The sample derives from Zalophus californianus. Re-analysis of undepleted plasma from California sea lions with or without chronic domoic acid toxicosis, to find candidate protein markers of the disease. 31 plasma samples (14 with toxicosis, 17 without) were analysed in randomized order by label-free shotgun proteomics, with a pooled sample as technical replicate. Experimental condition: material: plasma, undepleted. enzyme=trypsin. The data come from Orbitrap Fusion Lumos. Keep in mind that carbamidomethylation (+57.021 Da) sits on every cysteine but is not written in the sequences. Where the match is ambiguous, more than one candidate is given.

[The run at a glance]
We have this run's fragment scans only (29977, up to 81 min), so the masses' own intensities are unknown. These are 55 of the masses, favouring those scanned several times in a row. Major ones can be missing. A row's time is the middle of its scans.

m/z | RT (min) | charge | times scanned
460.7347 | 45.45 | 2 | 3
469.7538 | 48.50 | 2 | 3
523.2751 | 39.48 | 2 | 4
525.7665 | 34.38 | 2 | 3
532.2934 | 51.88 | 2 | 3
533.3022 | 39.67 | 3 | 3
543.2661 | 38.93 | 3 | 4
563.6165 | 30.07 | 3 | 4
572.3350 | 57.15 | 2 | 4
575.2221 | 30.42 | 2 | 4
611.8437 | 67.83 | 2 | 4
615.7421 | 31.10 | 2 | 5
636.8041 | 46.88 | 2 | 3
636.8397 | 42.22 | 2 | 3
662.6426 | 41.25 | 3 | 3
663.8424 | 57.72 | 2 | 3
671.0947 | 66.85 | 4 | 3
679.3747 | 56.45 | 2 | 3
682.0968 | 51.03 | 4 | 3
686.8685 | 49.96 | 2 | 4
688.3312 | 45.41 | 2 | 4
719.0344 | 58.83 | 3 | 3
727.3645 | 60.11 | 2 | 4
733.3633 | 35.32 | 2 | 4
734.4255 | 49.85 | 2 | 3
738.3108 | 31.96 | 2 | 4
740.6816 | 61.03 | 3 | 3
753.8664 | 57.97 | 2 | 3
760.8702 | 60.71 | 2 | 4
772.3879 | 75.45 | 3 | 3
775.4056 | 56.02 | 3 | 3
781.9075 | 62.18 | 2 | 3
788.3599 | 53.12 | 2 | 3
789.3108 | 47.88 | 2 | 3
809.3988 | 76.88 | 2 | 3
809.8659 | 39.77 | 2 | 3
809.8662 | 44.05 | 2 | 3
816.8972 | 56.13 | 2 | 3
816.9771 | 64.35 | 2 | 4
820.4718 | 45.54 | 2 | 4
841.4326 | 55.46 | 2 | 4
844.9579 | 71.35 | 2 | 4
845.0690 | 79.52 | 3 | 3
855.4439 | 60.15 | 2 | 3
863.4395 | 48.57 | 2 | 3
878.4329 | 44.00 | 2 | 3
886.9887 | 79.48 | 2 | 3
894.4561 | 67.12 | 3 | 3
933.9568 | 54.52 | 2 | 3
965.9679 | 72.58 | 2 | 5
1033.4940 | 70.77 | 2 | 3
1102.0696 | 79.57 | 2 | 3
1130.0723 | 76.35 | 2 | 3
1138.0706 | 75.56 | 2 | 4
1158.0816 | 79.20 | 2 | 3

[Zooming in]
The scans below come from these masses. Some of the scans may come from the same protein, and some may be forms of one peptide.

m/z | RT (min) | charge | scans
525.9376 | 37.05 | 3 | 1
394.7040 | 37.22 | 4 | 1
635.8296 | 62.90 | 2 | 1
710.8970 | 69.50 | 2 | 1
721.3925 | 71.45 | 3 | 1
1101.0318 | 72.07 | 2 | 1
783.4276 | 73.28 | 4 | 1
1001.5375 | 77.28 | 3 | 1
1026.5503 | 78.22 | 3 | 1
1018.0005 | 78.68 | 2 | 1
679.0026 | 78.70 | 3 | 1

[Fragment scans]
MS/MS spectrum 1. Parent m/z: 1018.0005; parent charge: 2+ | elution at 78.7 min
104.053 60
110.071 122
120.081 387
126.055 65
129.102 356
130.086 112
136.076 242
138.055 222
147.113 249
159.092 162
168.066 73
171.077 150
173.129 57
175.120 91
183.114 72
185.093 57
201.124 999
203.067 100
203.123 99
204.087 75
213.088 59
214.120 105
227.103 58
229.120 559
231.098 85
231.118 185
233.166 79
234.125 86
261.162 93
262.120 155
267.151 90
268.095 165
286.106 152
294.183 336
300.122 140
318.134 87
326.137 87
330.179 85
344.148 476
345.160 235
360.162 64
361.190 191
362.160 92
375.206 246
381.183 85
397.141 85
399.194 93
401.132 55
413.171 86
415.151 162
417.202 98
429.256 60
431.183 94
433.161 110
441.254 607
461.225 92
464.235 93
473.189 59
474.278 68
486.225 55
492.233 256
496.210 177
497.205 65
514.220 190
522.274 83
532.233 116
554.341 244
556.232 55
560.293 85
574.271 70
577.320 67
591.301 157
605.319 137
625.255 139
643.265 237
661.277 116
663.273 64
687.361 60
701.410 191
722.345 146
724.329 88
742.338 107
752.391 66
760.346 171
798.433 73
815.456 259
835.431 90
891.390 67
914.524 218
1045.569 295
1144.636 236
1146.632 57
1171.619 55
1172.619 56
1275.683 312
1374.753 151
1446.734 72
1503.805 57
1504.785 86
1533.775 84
Peak assignments:
147.11,y1 +K
294.18,y2 +F
441.25,y3 +F
554.34,y4 +I
701.41,y5 +F
815.46,y6 +N
914.52,y7 +V
1045.57,y8 +M
1144.64,y9 +V
1275.68,y10 +M
1374.75,y11 +V
1503.81,y12 +E
752.39,y12²⁺
229.12,b2 +DL
344.15,b3 +D
431.18,b4 +S
532.23,b5 +T
661.28,b6 +E
760.35,b7 +V
891.39,b8 +M
129.10,y1-H2O
130.09,y1-NH3
798.43,y6-NH3
326.14,b3-H2O
413.17,b4-H2O
514.22,b5-H2O
643.27,b6-H2O
742.34,b7-H2O
201.12,a2
203.07,internal DS
203.12,internal VM-CO
214.12,internal VN
231.12,internal VM
233.17,internal FI-CO
234.13,internal NF-CO
261.16,internal FI
262.12,internal NF
300.12,internal STE-H2O
318.13,internal STE
360.16,internal EVM
361.19,internal VNF
362.16,internal MVM
375.21,internal NFI
417.20,internal LDST
433.16,internal DSTE
474.28,internal VNFI
492.23,internal MVNF
522.27,internal NFIF
104.05,imm. M
120.08,imm. F
Rank 1: DLDSTEVMVMVNFIFFK (very high)
Source protein: Plasma serine protease inhibitor isoform X1 (SERPINA5, A0A6J2B1I8)

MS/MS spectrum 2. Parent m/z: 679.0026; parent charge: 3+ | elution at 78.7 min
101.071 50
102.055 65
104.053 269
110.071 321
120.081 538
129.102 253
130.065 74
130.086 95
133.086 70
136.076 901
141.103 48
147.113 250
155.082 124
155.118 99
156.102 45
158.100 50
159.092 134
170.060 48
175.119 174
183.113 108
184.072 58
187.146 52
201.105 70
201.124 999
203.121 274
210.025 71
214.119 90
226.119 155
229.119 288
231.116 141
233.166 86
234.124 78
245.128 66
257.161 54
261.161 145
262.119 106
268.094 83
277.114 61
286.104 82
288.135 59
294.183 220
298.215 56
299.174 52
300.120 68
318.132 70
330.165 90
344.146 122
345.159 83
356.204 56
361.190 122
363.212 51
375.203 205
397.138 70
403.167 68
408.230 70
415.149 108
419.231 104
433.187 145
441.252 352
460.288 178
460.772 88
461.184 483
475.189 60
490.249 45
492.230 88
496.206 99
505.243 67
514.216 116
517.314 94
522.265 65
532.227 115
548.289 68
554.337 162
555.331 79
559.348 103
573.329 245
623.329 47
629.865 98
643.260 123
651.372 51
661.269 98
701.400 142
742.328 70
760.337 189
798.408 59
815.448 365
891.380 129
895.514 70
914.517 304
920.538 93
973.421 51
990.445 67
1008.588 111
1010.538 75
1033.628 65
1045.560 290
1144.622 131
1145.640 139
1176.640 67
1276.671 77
The same neutral mass as scan 1, in a different charge state and at about the same time. Shared peaks include that scan's y2, y3, y4, y5, y6, y7, y8 and y9.
Peak assignments:
147.11,y1 +K
294.18,y2 +F
441.25,y3 +F
554.34,y4 +I
701.40,y5 +F
815.45,y6 +N
408.23,y6²⁺
914.52,y7 +V
1045.56,y8 +M
1144.62,y9 +V
229.12,b2 +DL
344.15,b3 +D
532.23,b5 +ST
661.27,b6 +E
760.34,b7 +V
891.38,b8 +M
990.45,b9 +V
129.10,y1-H2O
130.09,y1-NH3
514.22,b5-H2O
643.26,b6-H2O
742.33,b7-H2O
201.12,a2
300.12,internal STE-H2O
318.13,internal STE
330.17,internal TEV
345.16,internal MVN
361.19,internal VNF
375.20,internal NFI
492.23,internal MVNF
102.06,imm. E
104.05,imm. M
120.08,imm. F
Rank 1: DLDSTEVMVMVNFIFFK (very high)
Source protein: Plasma serine protease inhibitor isoform X1 (SERPINA5, A0A6J2B1I8)

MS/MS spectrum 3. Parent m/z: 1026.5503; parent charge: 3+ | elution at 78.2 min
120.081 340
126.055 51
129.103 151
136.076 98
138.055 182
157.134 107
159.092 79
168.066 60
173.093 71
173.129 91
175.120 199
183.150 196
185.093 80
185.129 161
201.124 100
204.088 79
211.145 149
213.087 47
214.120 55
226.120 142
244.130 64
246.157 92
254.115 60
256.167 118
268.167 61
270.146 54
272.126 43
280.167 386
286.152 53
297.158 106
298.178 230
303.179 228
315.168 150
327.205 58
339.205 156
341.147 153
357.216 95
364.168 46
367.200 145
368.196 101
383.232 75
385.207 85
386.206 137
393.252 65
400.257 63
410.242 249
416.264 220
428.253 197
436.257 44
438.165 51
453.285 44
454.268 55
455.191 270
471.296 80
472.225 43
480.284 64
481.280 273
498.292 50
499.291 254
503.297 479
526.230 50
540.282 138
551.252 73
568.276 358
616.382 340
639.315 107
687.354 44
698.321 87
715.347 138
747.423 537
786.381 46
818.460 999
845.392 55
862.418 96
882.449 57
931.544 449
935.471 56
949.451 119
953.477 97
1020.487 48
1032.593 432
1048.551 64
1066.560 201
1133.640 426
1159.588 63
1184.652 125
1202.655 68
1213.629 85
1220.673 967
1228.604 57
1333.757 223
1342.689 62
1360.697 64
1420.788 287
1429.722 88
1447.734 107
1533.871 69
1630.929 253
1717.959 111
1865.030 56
Peak assignments:
175.12,y1 +R
246.16,y2 +A
303.18,y3 +G
416.26,y4 +L
503.30,y5 +S
616.38,y6 +L
747.42,y7 +M
818.46,y8 +A
931.54,y9 +L
1032.59,y10 +T
1133.64,y11 +T
1220.67,y12 +S
1333.76,y13 +I
1420.79,y14 +S
1533.87,y15 +L
1630.93,y16 +P
1717.96,y17 +S
1865.03,y18 +F
185.13,b2 +AL
256.17,b3 +A
357.22,b4 +T
428.25,b5 +A
499.29,b6 +A
953.48,b10
1066.56,b11 +I
1213.63,b12 +F
1360.70,b13 +F
1447.73,b14 +S
286.15,y3-NH3
1202.66,y12-H2O
339.21,b4-H2O
410.24,b5-H2O
481.28,b6-H2O
935.47,b10-H2O
1048.55,b11-H2O
1342.69,b13-H2O
1429.72,b14-H2O
157.13,a2
400.26,a5
471.30,a6
173.09,internal AT
173.13,internal LS-CO
183.15,internal PL-CO
185.09,internal SP
201.12,internal LS
211.15,internal PL
213.09,internal PD
226.12,internal ATA-H2O
244.13,internal ATA
280.17,internal SPL-H2O
298.18,internal SPL
315.17,internal ATAA
341.15,internal PDQ
385.21,internal SPLS
455.19,internal PDQN
498.29,internal PLSIS
568.28,internal PDQNI
715.35,internal PDQNIF
120.08,imm. F
Rank 1: ALATAAPDQNIFFSPLSISTTLAMLSLGAR (very high)
Source protein: Plasma serine protease inhibitor isoform X1 (SERPINA5, A0A6J2B1I8)

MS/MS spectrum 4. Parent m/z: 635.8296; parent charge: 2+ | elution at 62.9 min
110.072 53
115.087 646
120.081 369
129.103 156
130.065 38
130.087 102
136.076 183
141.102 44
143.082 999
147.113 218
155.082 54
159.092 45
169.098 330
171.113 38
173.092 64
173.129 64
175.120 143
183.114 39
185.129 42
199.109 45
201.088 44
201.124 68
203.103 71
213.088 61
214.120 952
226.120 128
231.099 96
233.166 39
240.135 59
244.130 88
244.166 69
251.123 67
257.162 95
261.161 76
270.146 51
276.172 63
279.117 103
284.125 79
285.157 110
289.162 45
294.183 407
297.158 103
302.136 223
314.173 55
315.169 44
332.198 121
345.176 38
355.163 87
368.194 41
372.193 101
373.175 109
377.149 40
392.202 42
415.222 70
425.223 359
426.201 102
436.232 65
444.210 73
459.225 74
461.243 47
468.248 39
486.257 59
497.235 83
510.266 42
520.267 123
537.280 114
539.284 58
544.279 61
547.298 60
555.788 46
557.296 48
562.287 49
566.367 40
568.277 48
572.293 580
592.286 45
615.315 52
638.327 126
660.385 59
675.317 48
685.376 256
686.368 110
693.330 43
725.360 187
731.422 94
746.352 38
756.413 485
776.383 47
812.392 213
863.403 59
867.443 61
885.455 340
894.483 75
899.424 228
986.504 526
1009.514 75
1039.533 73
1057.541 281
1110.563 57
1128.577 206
Peak assignments:
147.11,y1 +K
294.18,y2 +F
425.22,y3 +M
572.29,y4 +F
685.38,y5 +I
756.41,y6 +A
885.46,y7 +E
986.50,y8 +T
1057.54,y9 +A
1128.58,y10 +A
143.08,b2 +AA
214.12,b3 +A
285.16,b4 +A
129.10,y1-H2O
130.09,y1-NH3
276.17,y2-H2O
867.44,y7-H2O
1039.53,y9-H2O
520.27,y9-H2O²⁺
1110.56,y10-H2O
555.79,y10-H2O²⁺
368.19,b5-H2O
497.24,b6-H2O
568.28,b7-H2O
115.09,a2
257.16,a4
155.08,internal AT-H2O
173.09,internal AT
185.13,internal AI
201.09,internal EA
203.10,internal TE-CO
213.09,internal TE-H2O
226.12,internal AAT-H2O
231.10,internal TE
233.17,internal IF-CO
244.13,internal AAT
251.12,internal FM-CO
261.16,internal IF
279.12,internal FM
284.13,internal ATE-H2O
302.14,internal ATE
314.17,internal EAI
315.17,internal AAAT
332.20,internal AIF
373.18,internal AATE
392.20,internal IFM
415.22,internal TEAI
461.24,internal EAIF
120.08,imm. F
Rank 1: AAAATEAIFMFK (very high)
Source protein: Plasma serine protease inhibitor isoform X1 (SERPINA5, A0A6J2B1I8)

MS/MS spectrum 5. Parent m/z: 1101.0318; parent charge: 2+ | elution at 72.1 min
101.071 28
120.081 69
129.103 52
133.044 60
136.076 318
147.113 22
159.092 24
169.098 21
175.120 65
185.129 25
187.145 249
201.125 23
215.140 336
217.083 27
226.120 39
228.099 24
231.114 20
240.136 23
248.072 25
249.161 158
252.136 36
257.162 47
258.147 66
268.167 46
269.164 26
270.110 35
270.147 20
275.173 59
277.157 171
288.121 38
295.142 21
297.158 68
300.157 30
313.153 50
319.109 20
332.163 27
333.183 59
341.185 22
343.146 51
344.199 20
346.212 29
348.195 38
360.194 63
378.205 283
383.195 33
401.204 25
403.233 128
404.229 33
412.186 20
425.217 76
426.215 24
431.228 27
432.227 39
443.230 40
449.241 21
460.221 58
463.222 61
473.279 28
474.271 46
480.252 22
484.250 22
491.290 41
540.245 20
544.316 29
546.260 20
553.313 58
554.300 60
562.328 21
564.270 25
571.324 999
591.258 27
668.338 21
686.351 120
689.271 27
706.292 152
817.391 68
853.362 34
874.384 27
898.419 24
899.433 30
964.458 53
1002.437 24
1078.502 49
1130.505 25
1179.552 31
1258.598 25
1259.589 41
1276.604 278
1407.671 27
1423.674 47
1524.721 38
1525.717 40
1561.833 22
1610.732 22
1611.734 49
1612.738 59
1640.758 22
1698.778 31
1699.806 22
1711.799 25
Peak assignments:
147.11,y1 +K
275.17,y2 +Q
346.21,y3 +A
403.23,y4 +G
474.27,y5 +A
571.32,y6 +P
686.35,y7 +D
817.39,y8 +M
964.46,y9 +F
1078.50,y10 +N
1179.55,y11 +T
1276.60,y12 +P
1423.67,y13 +F
1524.72,y14 +T
215.14,b2 +TL
378.21,b3 +Y
491.29,b4 +L
562.33,b5 +A
129.10,y1-H2O
257.16,y2-H2O
258.15,y2-NH3
554.30,y6-NH3
668.34,y7-H2O
1258.60,y12-H2O
1259.59,y12-NH3
360.19,b3-H2O
473.28,b4-H2O
544.32,b5-H2O
1612.74,b14-H2O
187.15,a2
169.10,internal PA
185.13,internal LA
217.08,internal DT
226.12,internal PAG
249.16,internal LY-CO
270.11,internal ADT-H2O
277.16,internal LY
288.12,internal ADT
295.14,internal PTN-H2O
297.16,internal PAGA
300.16,internal LAD
313.15,internal PTN
348.20,internal YLA
401.20,internal LADT
425.22,internal PAGAQ
460.22,internal FPTN
463.22,internal YLAD
706.29,internal PTNFMD
101.07,imm. Q
120.08,imm. F
136.08,imm. Y
1525.72,y14+i
Rank 1: TLYLADTFPTNFMDPAGAQK (very high)
Source protein: Plasma serine protease inhibitor isoform X1 (SERPINA5, A0A6J2B1I8)

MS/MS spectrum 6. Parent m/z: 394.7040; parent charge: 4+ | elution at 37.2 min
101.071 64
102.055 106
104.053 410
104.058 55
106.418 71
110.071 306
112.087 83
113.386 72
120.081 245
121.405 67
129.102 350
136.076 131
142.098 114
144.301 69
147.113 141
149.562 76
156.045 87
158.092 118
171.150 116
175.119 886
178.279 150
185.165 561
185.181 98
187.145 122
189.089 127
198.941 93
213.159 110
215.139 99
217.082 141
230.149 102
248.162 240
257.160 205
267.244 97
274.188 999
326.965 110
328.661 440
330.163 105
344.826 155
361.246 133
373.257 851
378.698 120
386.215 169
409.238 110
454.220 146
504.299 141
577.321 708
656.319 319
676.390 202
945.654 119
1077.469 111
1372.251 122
Peak assignments:
175.12,y1 +R
274.19,y2 +V
373.26,y3 +V
504.30,y4 +M
257.16,b2 +KQ
656.32,b5 +DFH
328.66,b5²⁺
158.09,y1-NH3
120.08,b2-H2O²⁺
189.09,internal TS
217.08,internal SE
101.07,imm. Q
102.06,imm. E
104.05,imm. M
110.07,imm. H
112.09,imm. R-NH3
Rank 1: KQDFHVTSEMVVR (very high)
Source protein: Plasma serine protease inhibitor isoform X1 (SERPINA5, A0A6J2B1I8)

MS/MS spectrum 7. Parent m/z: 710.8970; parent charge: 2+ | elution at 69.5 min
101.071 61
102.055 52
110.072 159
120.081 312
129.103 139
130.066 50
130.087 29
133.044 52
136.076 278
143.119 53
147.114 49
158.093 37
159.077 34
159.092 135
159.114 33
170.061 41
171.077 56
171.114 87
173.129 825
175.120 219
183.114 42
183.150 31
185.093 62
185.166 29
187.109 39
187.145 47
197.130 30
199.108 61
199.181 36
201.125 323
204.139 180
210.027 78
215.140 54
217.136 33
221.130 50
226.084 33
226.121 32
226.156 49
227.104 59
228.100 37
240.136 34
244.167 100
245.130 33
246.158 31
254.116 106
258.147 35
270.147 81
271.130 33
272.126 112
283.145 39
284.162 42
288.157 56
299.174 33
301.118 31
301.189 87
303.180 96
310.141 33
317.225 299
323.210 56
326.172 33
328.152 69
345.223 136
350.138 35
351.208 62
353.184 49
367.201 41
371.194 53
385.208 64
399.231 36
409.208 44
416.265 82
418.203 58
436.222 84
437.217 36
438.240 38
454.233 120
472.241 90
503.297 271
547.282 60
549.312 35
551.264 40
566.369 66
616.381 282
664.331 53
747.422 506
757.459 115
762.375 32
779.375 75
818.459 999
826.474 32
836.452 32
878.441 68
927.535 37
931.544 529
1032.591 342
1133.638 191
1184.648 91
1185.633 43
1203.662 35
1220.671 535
Relative to scan 3, this peptide measures about 1656.85 Da lighter. Recurring here: scan 3's y5, y6, y7, y8, y9, y10, y11 and y12.
Peak assignments:
175.12,y1 +R
246.16,y2 +A
303.18,y3 +G
416.27,y4 +L
503.30,y5 +S
616.38,y6 +L
747.42,y7 +M
818.46,y8 +A
931.54,y9 +L
1032.59,y10 +T
1133.64,y11 +T
1220.67,y12 +S
201.13,b2 +SI
288.16,b3 +S
158.09,y1-NH3
183.11,b2-H2O
270.15,b3-H2O
371.19,b4-H2O
472.24,b5-H2O
173.13,a2
143.12,internal LG-CO
171.11,internal LG
187.15,internal TL-CO
197.13,internal TL-H2O
215.14,internal TL
240.14,internal SLG-H2O
258.15,internal SLG
Rank 1: SISTTLAMLSLGAR (very high)
Source protein: Plasma serine protease inhibitor isoform X1 (SERPINA5, A0A6J2B1I8)

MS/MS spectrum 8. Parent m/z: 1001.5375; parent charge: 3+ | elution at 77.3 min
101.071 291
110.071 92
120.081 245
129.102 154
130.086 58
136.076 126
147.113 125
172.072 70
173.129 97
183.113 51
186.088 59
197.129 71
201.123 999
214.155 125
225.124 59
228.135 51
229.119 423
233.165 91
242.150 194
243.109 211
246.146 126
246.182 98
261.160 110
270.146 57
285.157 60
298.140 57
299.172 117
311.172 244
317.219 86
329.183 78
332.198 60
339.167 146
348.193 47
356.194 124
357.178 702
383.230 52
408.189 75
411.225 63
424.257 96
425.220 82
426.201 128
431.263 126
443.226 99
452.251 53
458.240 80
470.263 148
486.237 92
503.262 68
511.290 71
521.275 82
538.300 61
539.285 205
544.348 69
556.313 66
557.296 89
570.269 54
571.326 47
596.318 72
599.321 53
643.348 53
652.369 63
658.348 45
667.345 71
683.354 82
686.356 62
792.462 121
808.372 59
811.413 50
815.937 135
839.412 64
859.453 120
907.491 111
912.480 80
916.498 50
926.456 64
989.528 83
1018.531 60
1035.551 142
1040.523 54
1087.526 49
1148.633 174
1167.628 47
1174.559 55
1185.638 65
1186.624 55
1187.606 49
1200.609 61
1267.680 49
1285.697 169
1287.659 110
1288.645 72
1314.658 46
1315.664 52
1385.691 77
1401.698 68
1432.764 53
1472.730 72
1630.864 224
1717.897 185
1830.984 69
Peak assignments:
147.11,y1 +K
246.18,y2 +V
317.22,y3 +A
431.26,y4 +N
544.35,y5 +L
792.46,y7 +TF
907.49,y8 +D
1035.55,y9 +Q
1148.63,y10 +L
643.35,y11²⁺ +H
1432.76,y12 +F
1630.86,y14 +PT
815.94,y14²⁺
859.45,y15²⁺ +S
1830.98,y16 +I
989.53,y17²⁺ +F
229.12,b2 +DI
357.18,b3 +Q
470.26,b4 +L
557.30,b5 +S
912.48,b9
129.10,y1-H2O
130.09,y1-NH3
1018.53,y9-NH3
339.17,b3-H2O
452.25,b4-H2O
539.29,b5-H2O
652.37,b6-H2O
201.12,a2
329.18,a3
172.07,internal GN
186.09,internal NA
214.16,internal IQ-CO
228.14,internal LN
233.17,internal LF-CO
242.15,internal IQ
243.11,internal GNA
261.16,internal LF
285.16,internal LGN
299.17,internal NAL
332.20,internal ALF
348.19,internal FIS
356.19,internal LGNA
596.32,internal PTFHL
101.07,imm. Q
110.07,imm. H
120.08,imm. F
Rank 1: DIQLSLGNALFISPTFHLQDTFLNAVK (very high)
Source protein: Plasma serine protease inhibitor isoform X1 (SERPINA5, A0A6J2B1I8)

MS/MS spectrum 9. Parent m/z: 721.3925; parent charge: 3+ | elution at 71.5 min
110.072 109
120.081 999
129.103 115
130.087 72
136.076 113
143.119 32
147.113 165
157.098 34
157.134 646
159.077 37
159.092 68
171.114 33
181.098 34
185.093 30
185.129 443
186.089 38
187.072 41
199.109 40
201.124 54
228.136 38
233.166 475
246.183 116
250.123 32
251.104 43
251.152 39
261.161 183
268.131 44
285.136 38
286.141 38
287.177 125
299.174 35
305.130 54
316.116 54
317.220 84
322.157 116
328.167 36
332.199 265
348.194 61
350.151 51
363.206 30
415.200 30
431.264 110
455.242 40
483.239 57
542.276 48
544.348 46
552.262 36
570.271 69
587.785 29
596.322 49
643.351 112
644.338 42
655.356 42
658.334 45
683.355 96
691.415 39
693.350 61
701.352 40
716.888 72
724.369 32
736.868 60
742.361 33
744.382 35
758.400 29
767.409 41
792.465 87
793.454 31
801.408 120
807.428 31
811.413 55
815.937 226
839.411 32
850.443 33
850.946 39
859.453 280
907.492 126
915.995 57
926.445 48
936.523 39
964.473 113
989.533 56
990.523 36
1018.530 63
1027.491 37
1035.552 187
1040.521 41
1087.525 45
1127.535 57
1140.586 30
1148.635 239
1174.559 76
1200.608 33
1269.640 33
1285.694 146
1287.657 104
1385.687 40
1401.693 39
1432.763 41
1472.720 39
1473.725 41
Relative to scan 8, this peptide measures about 840.43 Da lighter. Recurring here: scan 8's y8, y9, y10, y11²⁺, y12, y14²⁺, y15²⁺ and y17²⁺.
Peak assignments:
147.11,y1 +K
246.18,y2 +V
317.22,y3 +A
431.26,y4 +N
544.35,y5 +L
691.42,y6 +F
792.47,y7 +T
907.49,y8 +D
1035.55,y9 +Q
1148.64,y10 +L
1285.69,y11 +H
643.35,y11²⁺
1432.76,y12 +F
716.89,y12²⁺
767.41,y13²⁺ +T
815.94,y14²⁺ +P
859.45,y15²⁺ +S
916.00,y16²⁺ +I
989.53,y17²⁺ +F
185.13,b2 +AL
332.20,b3 +F
129.10,y1-H2O
130.09,y1-NH3
1018.53,y9-NH3
758.40,y13-H2O²⁺
807.43,y14-NH3²⁺
850.44,y15-H2O²⁺
850.95,y15-NH3²⁺
801.41,b14-NH3²⁺
157.13,a2
143.12,internal AV-CO
157.10,internal SP-CO
171.11,internal AV
181.10,internal PT-H2O
185.09,internal SP
186.09,internal NA
199.11,internal PT
201.12,internal IS
228.14,internal LN
233.17,internal LF-CO
251.15,internal HL
261.16,internal LF
268.13,internal SPT-H2O
285.14,internal FH
286.14,internal SPT
299.17,internal LNA
348.19,internal FIS
483.24,internal PTFH
596.32,internal PTFHL
110.07,imm. H
120.08,imm. F
Rank 1: ALFISPTFHLQDTFLNAVK (very high)
Source protein: Plasma serine protease inhibitor isoform X1 (SERPINA5, A0A6J2B1I8)

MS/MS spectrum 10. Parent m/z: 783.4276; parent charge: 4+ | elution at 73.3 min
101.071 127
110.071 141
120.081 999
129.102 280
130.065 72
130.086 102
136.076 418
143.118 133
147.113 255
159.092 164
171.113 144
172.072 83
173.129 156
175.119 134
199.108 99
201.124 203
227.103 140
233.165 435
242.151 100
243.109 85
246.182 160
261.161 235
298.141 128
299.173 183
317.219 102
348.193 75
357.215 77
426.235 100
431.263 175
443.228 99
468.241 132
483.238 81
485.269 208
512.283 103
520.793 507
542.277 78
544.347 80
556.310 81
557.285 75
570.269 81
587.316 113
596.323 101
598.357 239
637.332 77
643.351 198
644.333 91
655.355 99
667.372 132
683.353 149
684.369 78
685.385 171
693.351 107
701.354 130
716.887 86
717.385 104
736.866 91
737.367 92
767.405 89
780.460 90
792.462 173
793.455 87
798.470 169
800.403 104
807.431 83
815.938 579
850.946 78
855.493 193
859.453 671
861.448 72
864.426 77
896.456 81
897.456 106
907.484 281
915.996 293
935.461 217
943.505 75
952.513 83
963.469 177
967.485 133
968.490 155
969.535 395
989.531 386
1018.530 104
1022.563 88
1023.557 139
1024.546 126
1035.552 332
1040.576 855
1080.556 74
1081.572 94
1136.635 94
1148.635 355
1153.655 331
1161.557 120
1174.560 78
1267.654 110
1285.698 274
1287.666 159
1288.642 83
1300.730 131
Relative to scan 8, the neutral mass is about 128.09 Da heavier. The peaks in common include scan 8's y7, y8, y9, y10, y11²⁺, y14²⁺, y15²⁺ and y17²⁺. Moved by the same mass: scan 8's b2 to 357.22 (b3 here), b3 to 485.27 (b4 here), b4 to 598.36 (b5 here), b5 to 685.39 (b6 here), b9 to 1040.58 (b10 here).
Peak assignments:
147.11,y1 +K
246.18,y2 +V
317.22,y3 +A
431.26,y4 +N
544.35,y5 +L
792.46,y7 +TF
907.48,y8 +D
1035.55,y9 +Q
1148.64,y10 +L
1285.70,y11 +H
643.35,y11²⁺
716.89,y12²⁺ +F
767.41,y13²⁺ +T
815.94,y14²⁺ +P
859.45,y15²⁺ +S
916.00,y16²⁺ +I
989.53,y17²⁺ +F
1081.57,y19²⁺ +AL
357.22,b3 +KDI
485.27,b4 +Q
598.36,b5 +L
685.39,b6 +S
798.47,b7 +L
855.49,b8 +G
969.54,b9 +N
1040.58,b10 +A
520.79,b10²⁺
1153.66,b11 +L
1300.73,b12 +F
129.10,y1-H2O
130.09,y1-NH3
1018.53,y9-NH3
807.43,y14-NH3²⁺
850.95,y15-NH3²⁺
227.10,b2-NH3
468.24,b4-NH3
667.37,b6-H2O
780.46,b7-H2O
952.51,b9-NH3
1022.56,b10-H2O
1023.56,b10-NH3
512.28,b10-NH3²⁺
1136.64,b11-NH3
143.12,internal LG-CO
171.11,internal LG
172.07,internal GN
173.13,internal LS-CO
199.11,internal PT
201.12,internal LS
233.17,internal LF-CO
242.15,internal IQ
243.11,internal GNA
261.16,internal LF
299.17,internal NAL
348.19,internal FIS
483.24,internal PTFH
596.32,internal PTFHL
101.07,imm. Q
110.07,imm. H
120.08,imm. F
717.39,y12²⁺+i
Rank 1: KDIQLSLGNALFISPTFHLQDTFLNAVK (very high)
Source protein: Plasma serine protease inhibitor isoform X1 (SERPINA5, A0A6J2B1I8)

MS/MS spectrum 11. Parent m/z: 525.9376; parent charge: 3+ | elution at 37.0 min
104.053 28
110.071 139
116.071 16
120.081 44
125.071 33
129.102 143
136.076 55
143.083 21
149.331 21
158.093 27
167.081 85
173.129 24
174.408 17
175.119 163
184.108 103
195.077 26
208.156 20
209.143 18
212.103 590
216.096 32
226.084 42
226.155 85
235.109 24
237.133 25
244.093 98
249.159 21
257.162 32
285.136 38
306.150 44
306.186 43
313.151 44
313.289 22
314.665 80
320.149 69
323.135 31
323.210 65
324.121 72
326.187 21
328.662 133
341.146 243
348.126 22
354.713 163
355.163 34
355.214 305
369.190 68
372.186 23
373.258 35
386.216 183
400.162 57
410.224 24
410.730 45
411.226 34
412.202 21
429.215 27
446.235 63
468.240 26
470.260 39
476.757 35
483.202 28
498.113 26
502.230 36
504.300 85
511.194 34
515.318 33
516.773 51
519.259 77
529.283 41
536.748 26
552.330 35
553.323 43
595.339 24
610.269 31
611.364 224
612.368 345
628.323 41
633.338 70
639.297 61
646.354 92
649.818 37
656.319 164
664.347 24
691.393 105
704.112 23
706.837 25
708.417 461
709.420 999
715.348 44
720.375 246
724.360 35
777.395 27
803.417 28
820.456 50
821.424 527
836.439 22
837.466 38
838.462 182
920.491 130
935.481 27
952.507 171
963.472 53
Same neutral mass as scan 6, in a different charge state and at about the same time. The peaks in common include scan 6's b2, b5, b5²⁺, y1, y3 and y4.
Peak assignments:
175.12,y1 +R
373.26,y3 +VV
504.30,y4 +M
633.34,y5 +E
720.38,y6 +S
821.42,y7 +T
920.49,y8 +V
529.28,y9²⁺ +H
724.36,y12²⁺ +QDF
257.16,b2 +KQ
372.19,b3 +D
519.26,b4 +F
656.32,b5 +H
328.66,b5²⁺
158.09,y1-NH3
803.42,y7-H2O
715.35,y12-H2O²⁺
120.08,b2-H2O²⁺
355.16,b3-NH3
502.23,b4-NH3
639.30,b5-NH3
320.15,b5-NH3²⁺
369.19,b6-H2O²⁺
628.32,a5
348.13,internal SEM
400.16,internal DFH
104.05,imm. M
110.07,imm. H
Rank 1: KQDFHVTSEMVVR (very high)
Source protein: Plasma serine protease inhibitor isoform X1 (SERPINA5, A0A6J2B1I8)

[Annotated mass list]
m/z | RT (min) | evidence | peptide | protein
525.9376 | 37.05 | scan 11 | KQDFHVTSEMVVR | SERPINA5
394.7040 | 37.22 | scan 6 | KQDFHVTSEMVVR | SERPINA5
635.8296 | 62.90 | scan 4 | AAAATEAIFMFK | SERPINA5
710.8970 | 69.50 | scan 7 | SISTTLAMLSLGAR | SERPINA5
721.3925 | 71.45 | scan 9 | ALFISPTFHLQDTFLNAVK | SERPINA5
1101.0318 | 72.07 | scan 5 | TLYLADTFPTNFMDPAGAQK | SERPINA5
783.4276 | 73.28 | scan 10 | KDIQLSLGNALFISPTFHLQDTFLNAVK | SERPINA5
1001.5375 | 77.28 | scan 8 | DIQLSLGNALFISPTFHLQDTFLNAVK | SERPINA5
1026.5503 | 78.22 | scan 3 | ALATAAPDQNIFFSPLSISTTLAMLSLGAR | SERPINA5
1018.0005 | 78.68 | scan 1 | DLDSTEVMVMVNFIFFK | SERPINA5
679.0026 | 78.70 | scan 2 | DLDSTEVMVMVNFIFFK | SERPINA5

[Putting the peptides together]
- Scans 1, 2, 3, 4, 5, 6, 7, 8, 9, 10 and 11: 9 peptides of Plasma serine protease inhibitor isoform X1 (SERPINA5, A0A6J2B1I8). These scans cover residues 70-99, 138-185, 205-221, 235-247 and 377-388 of its 423 residues.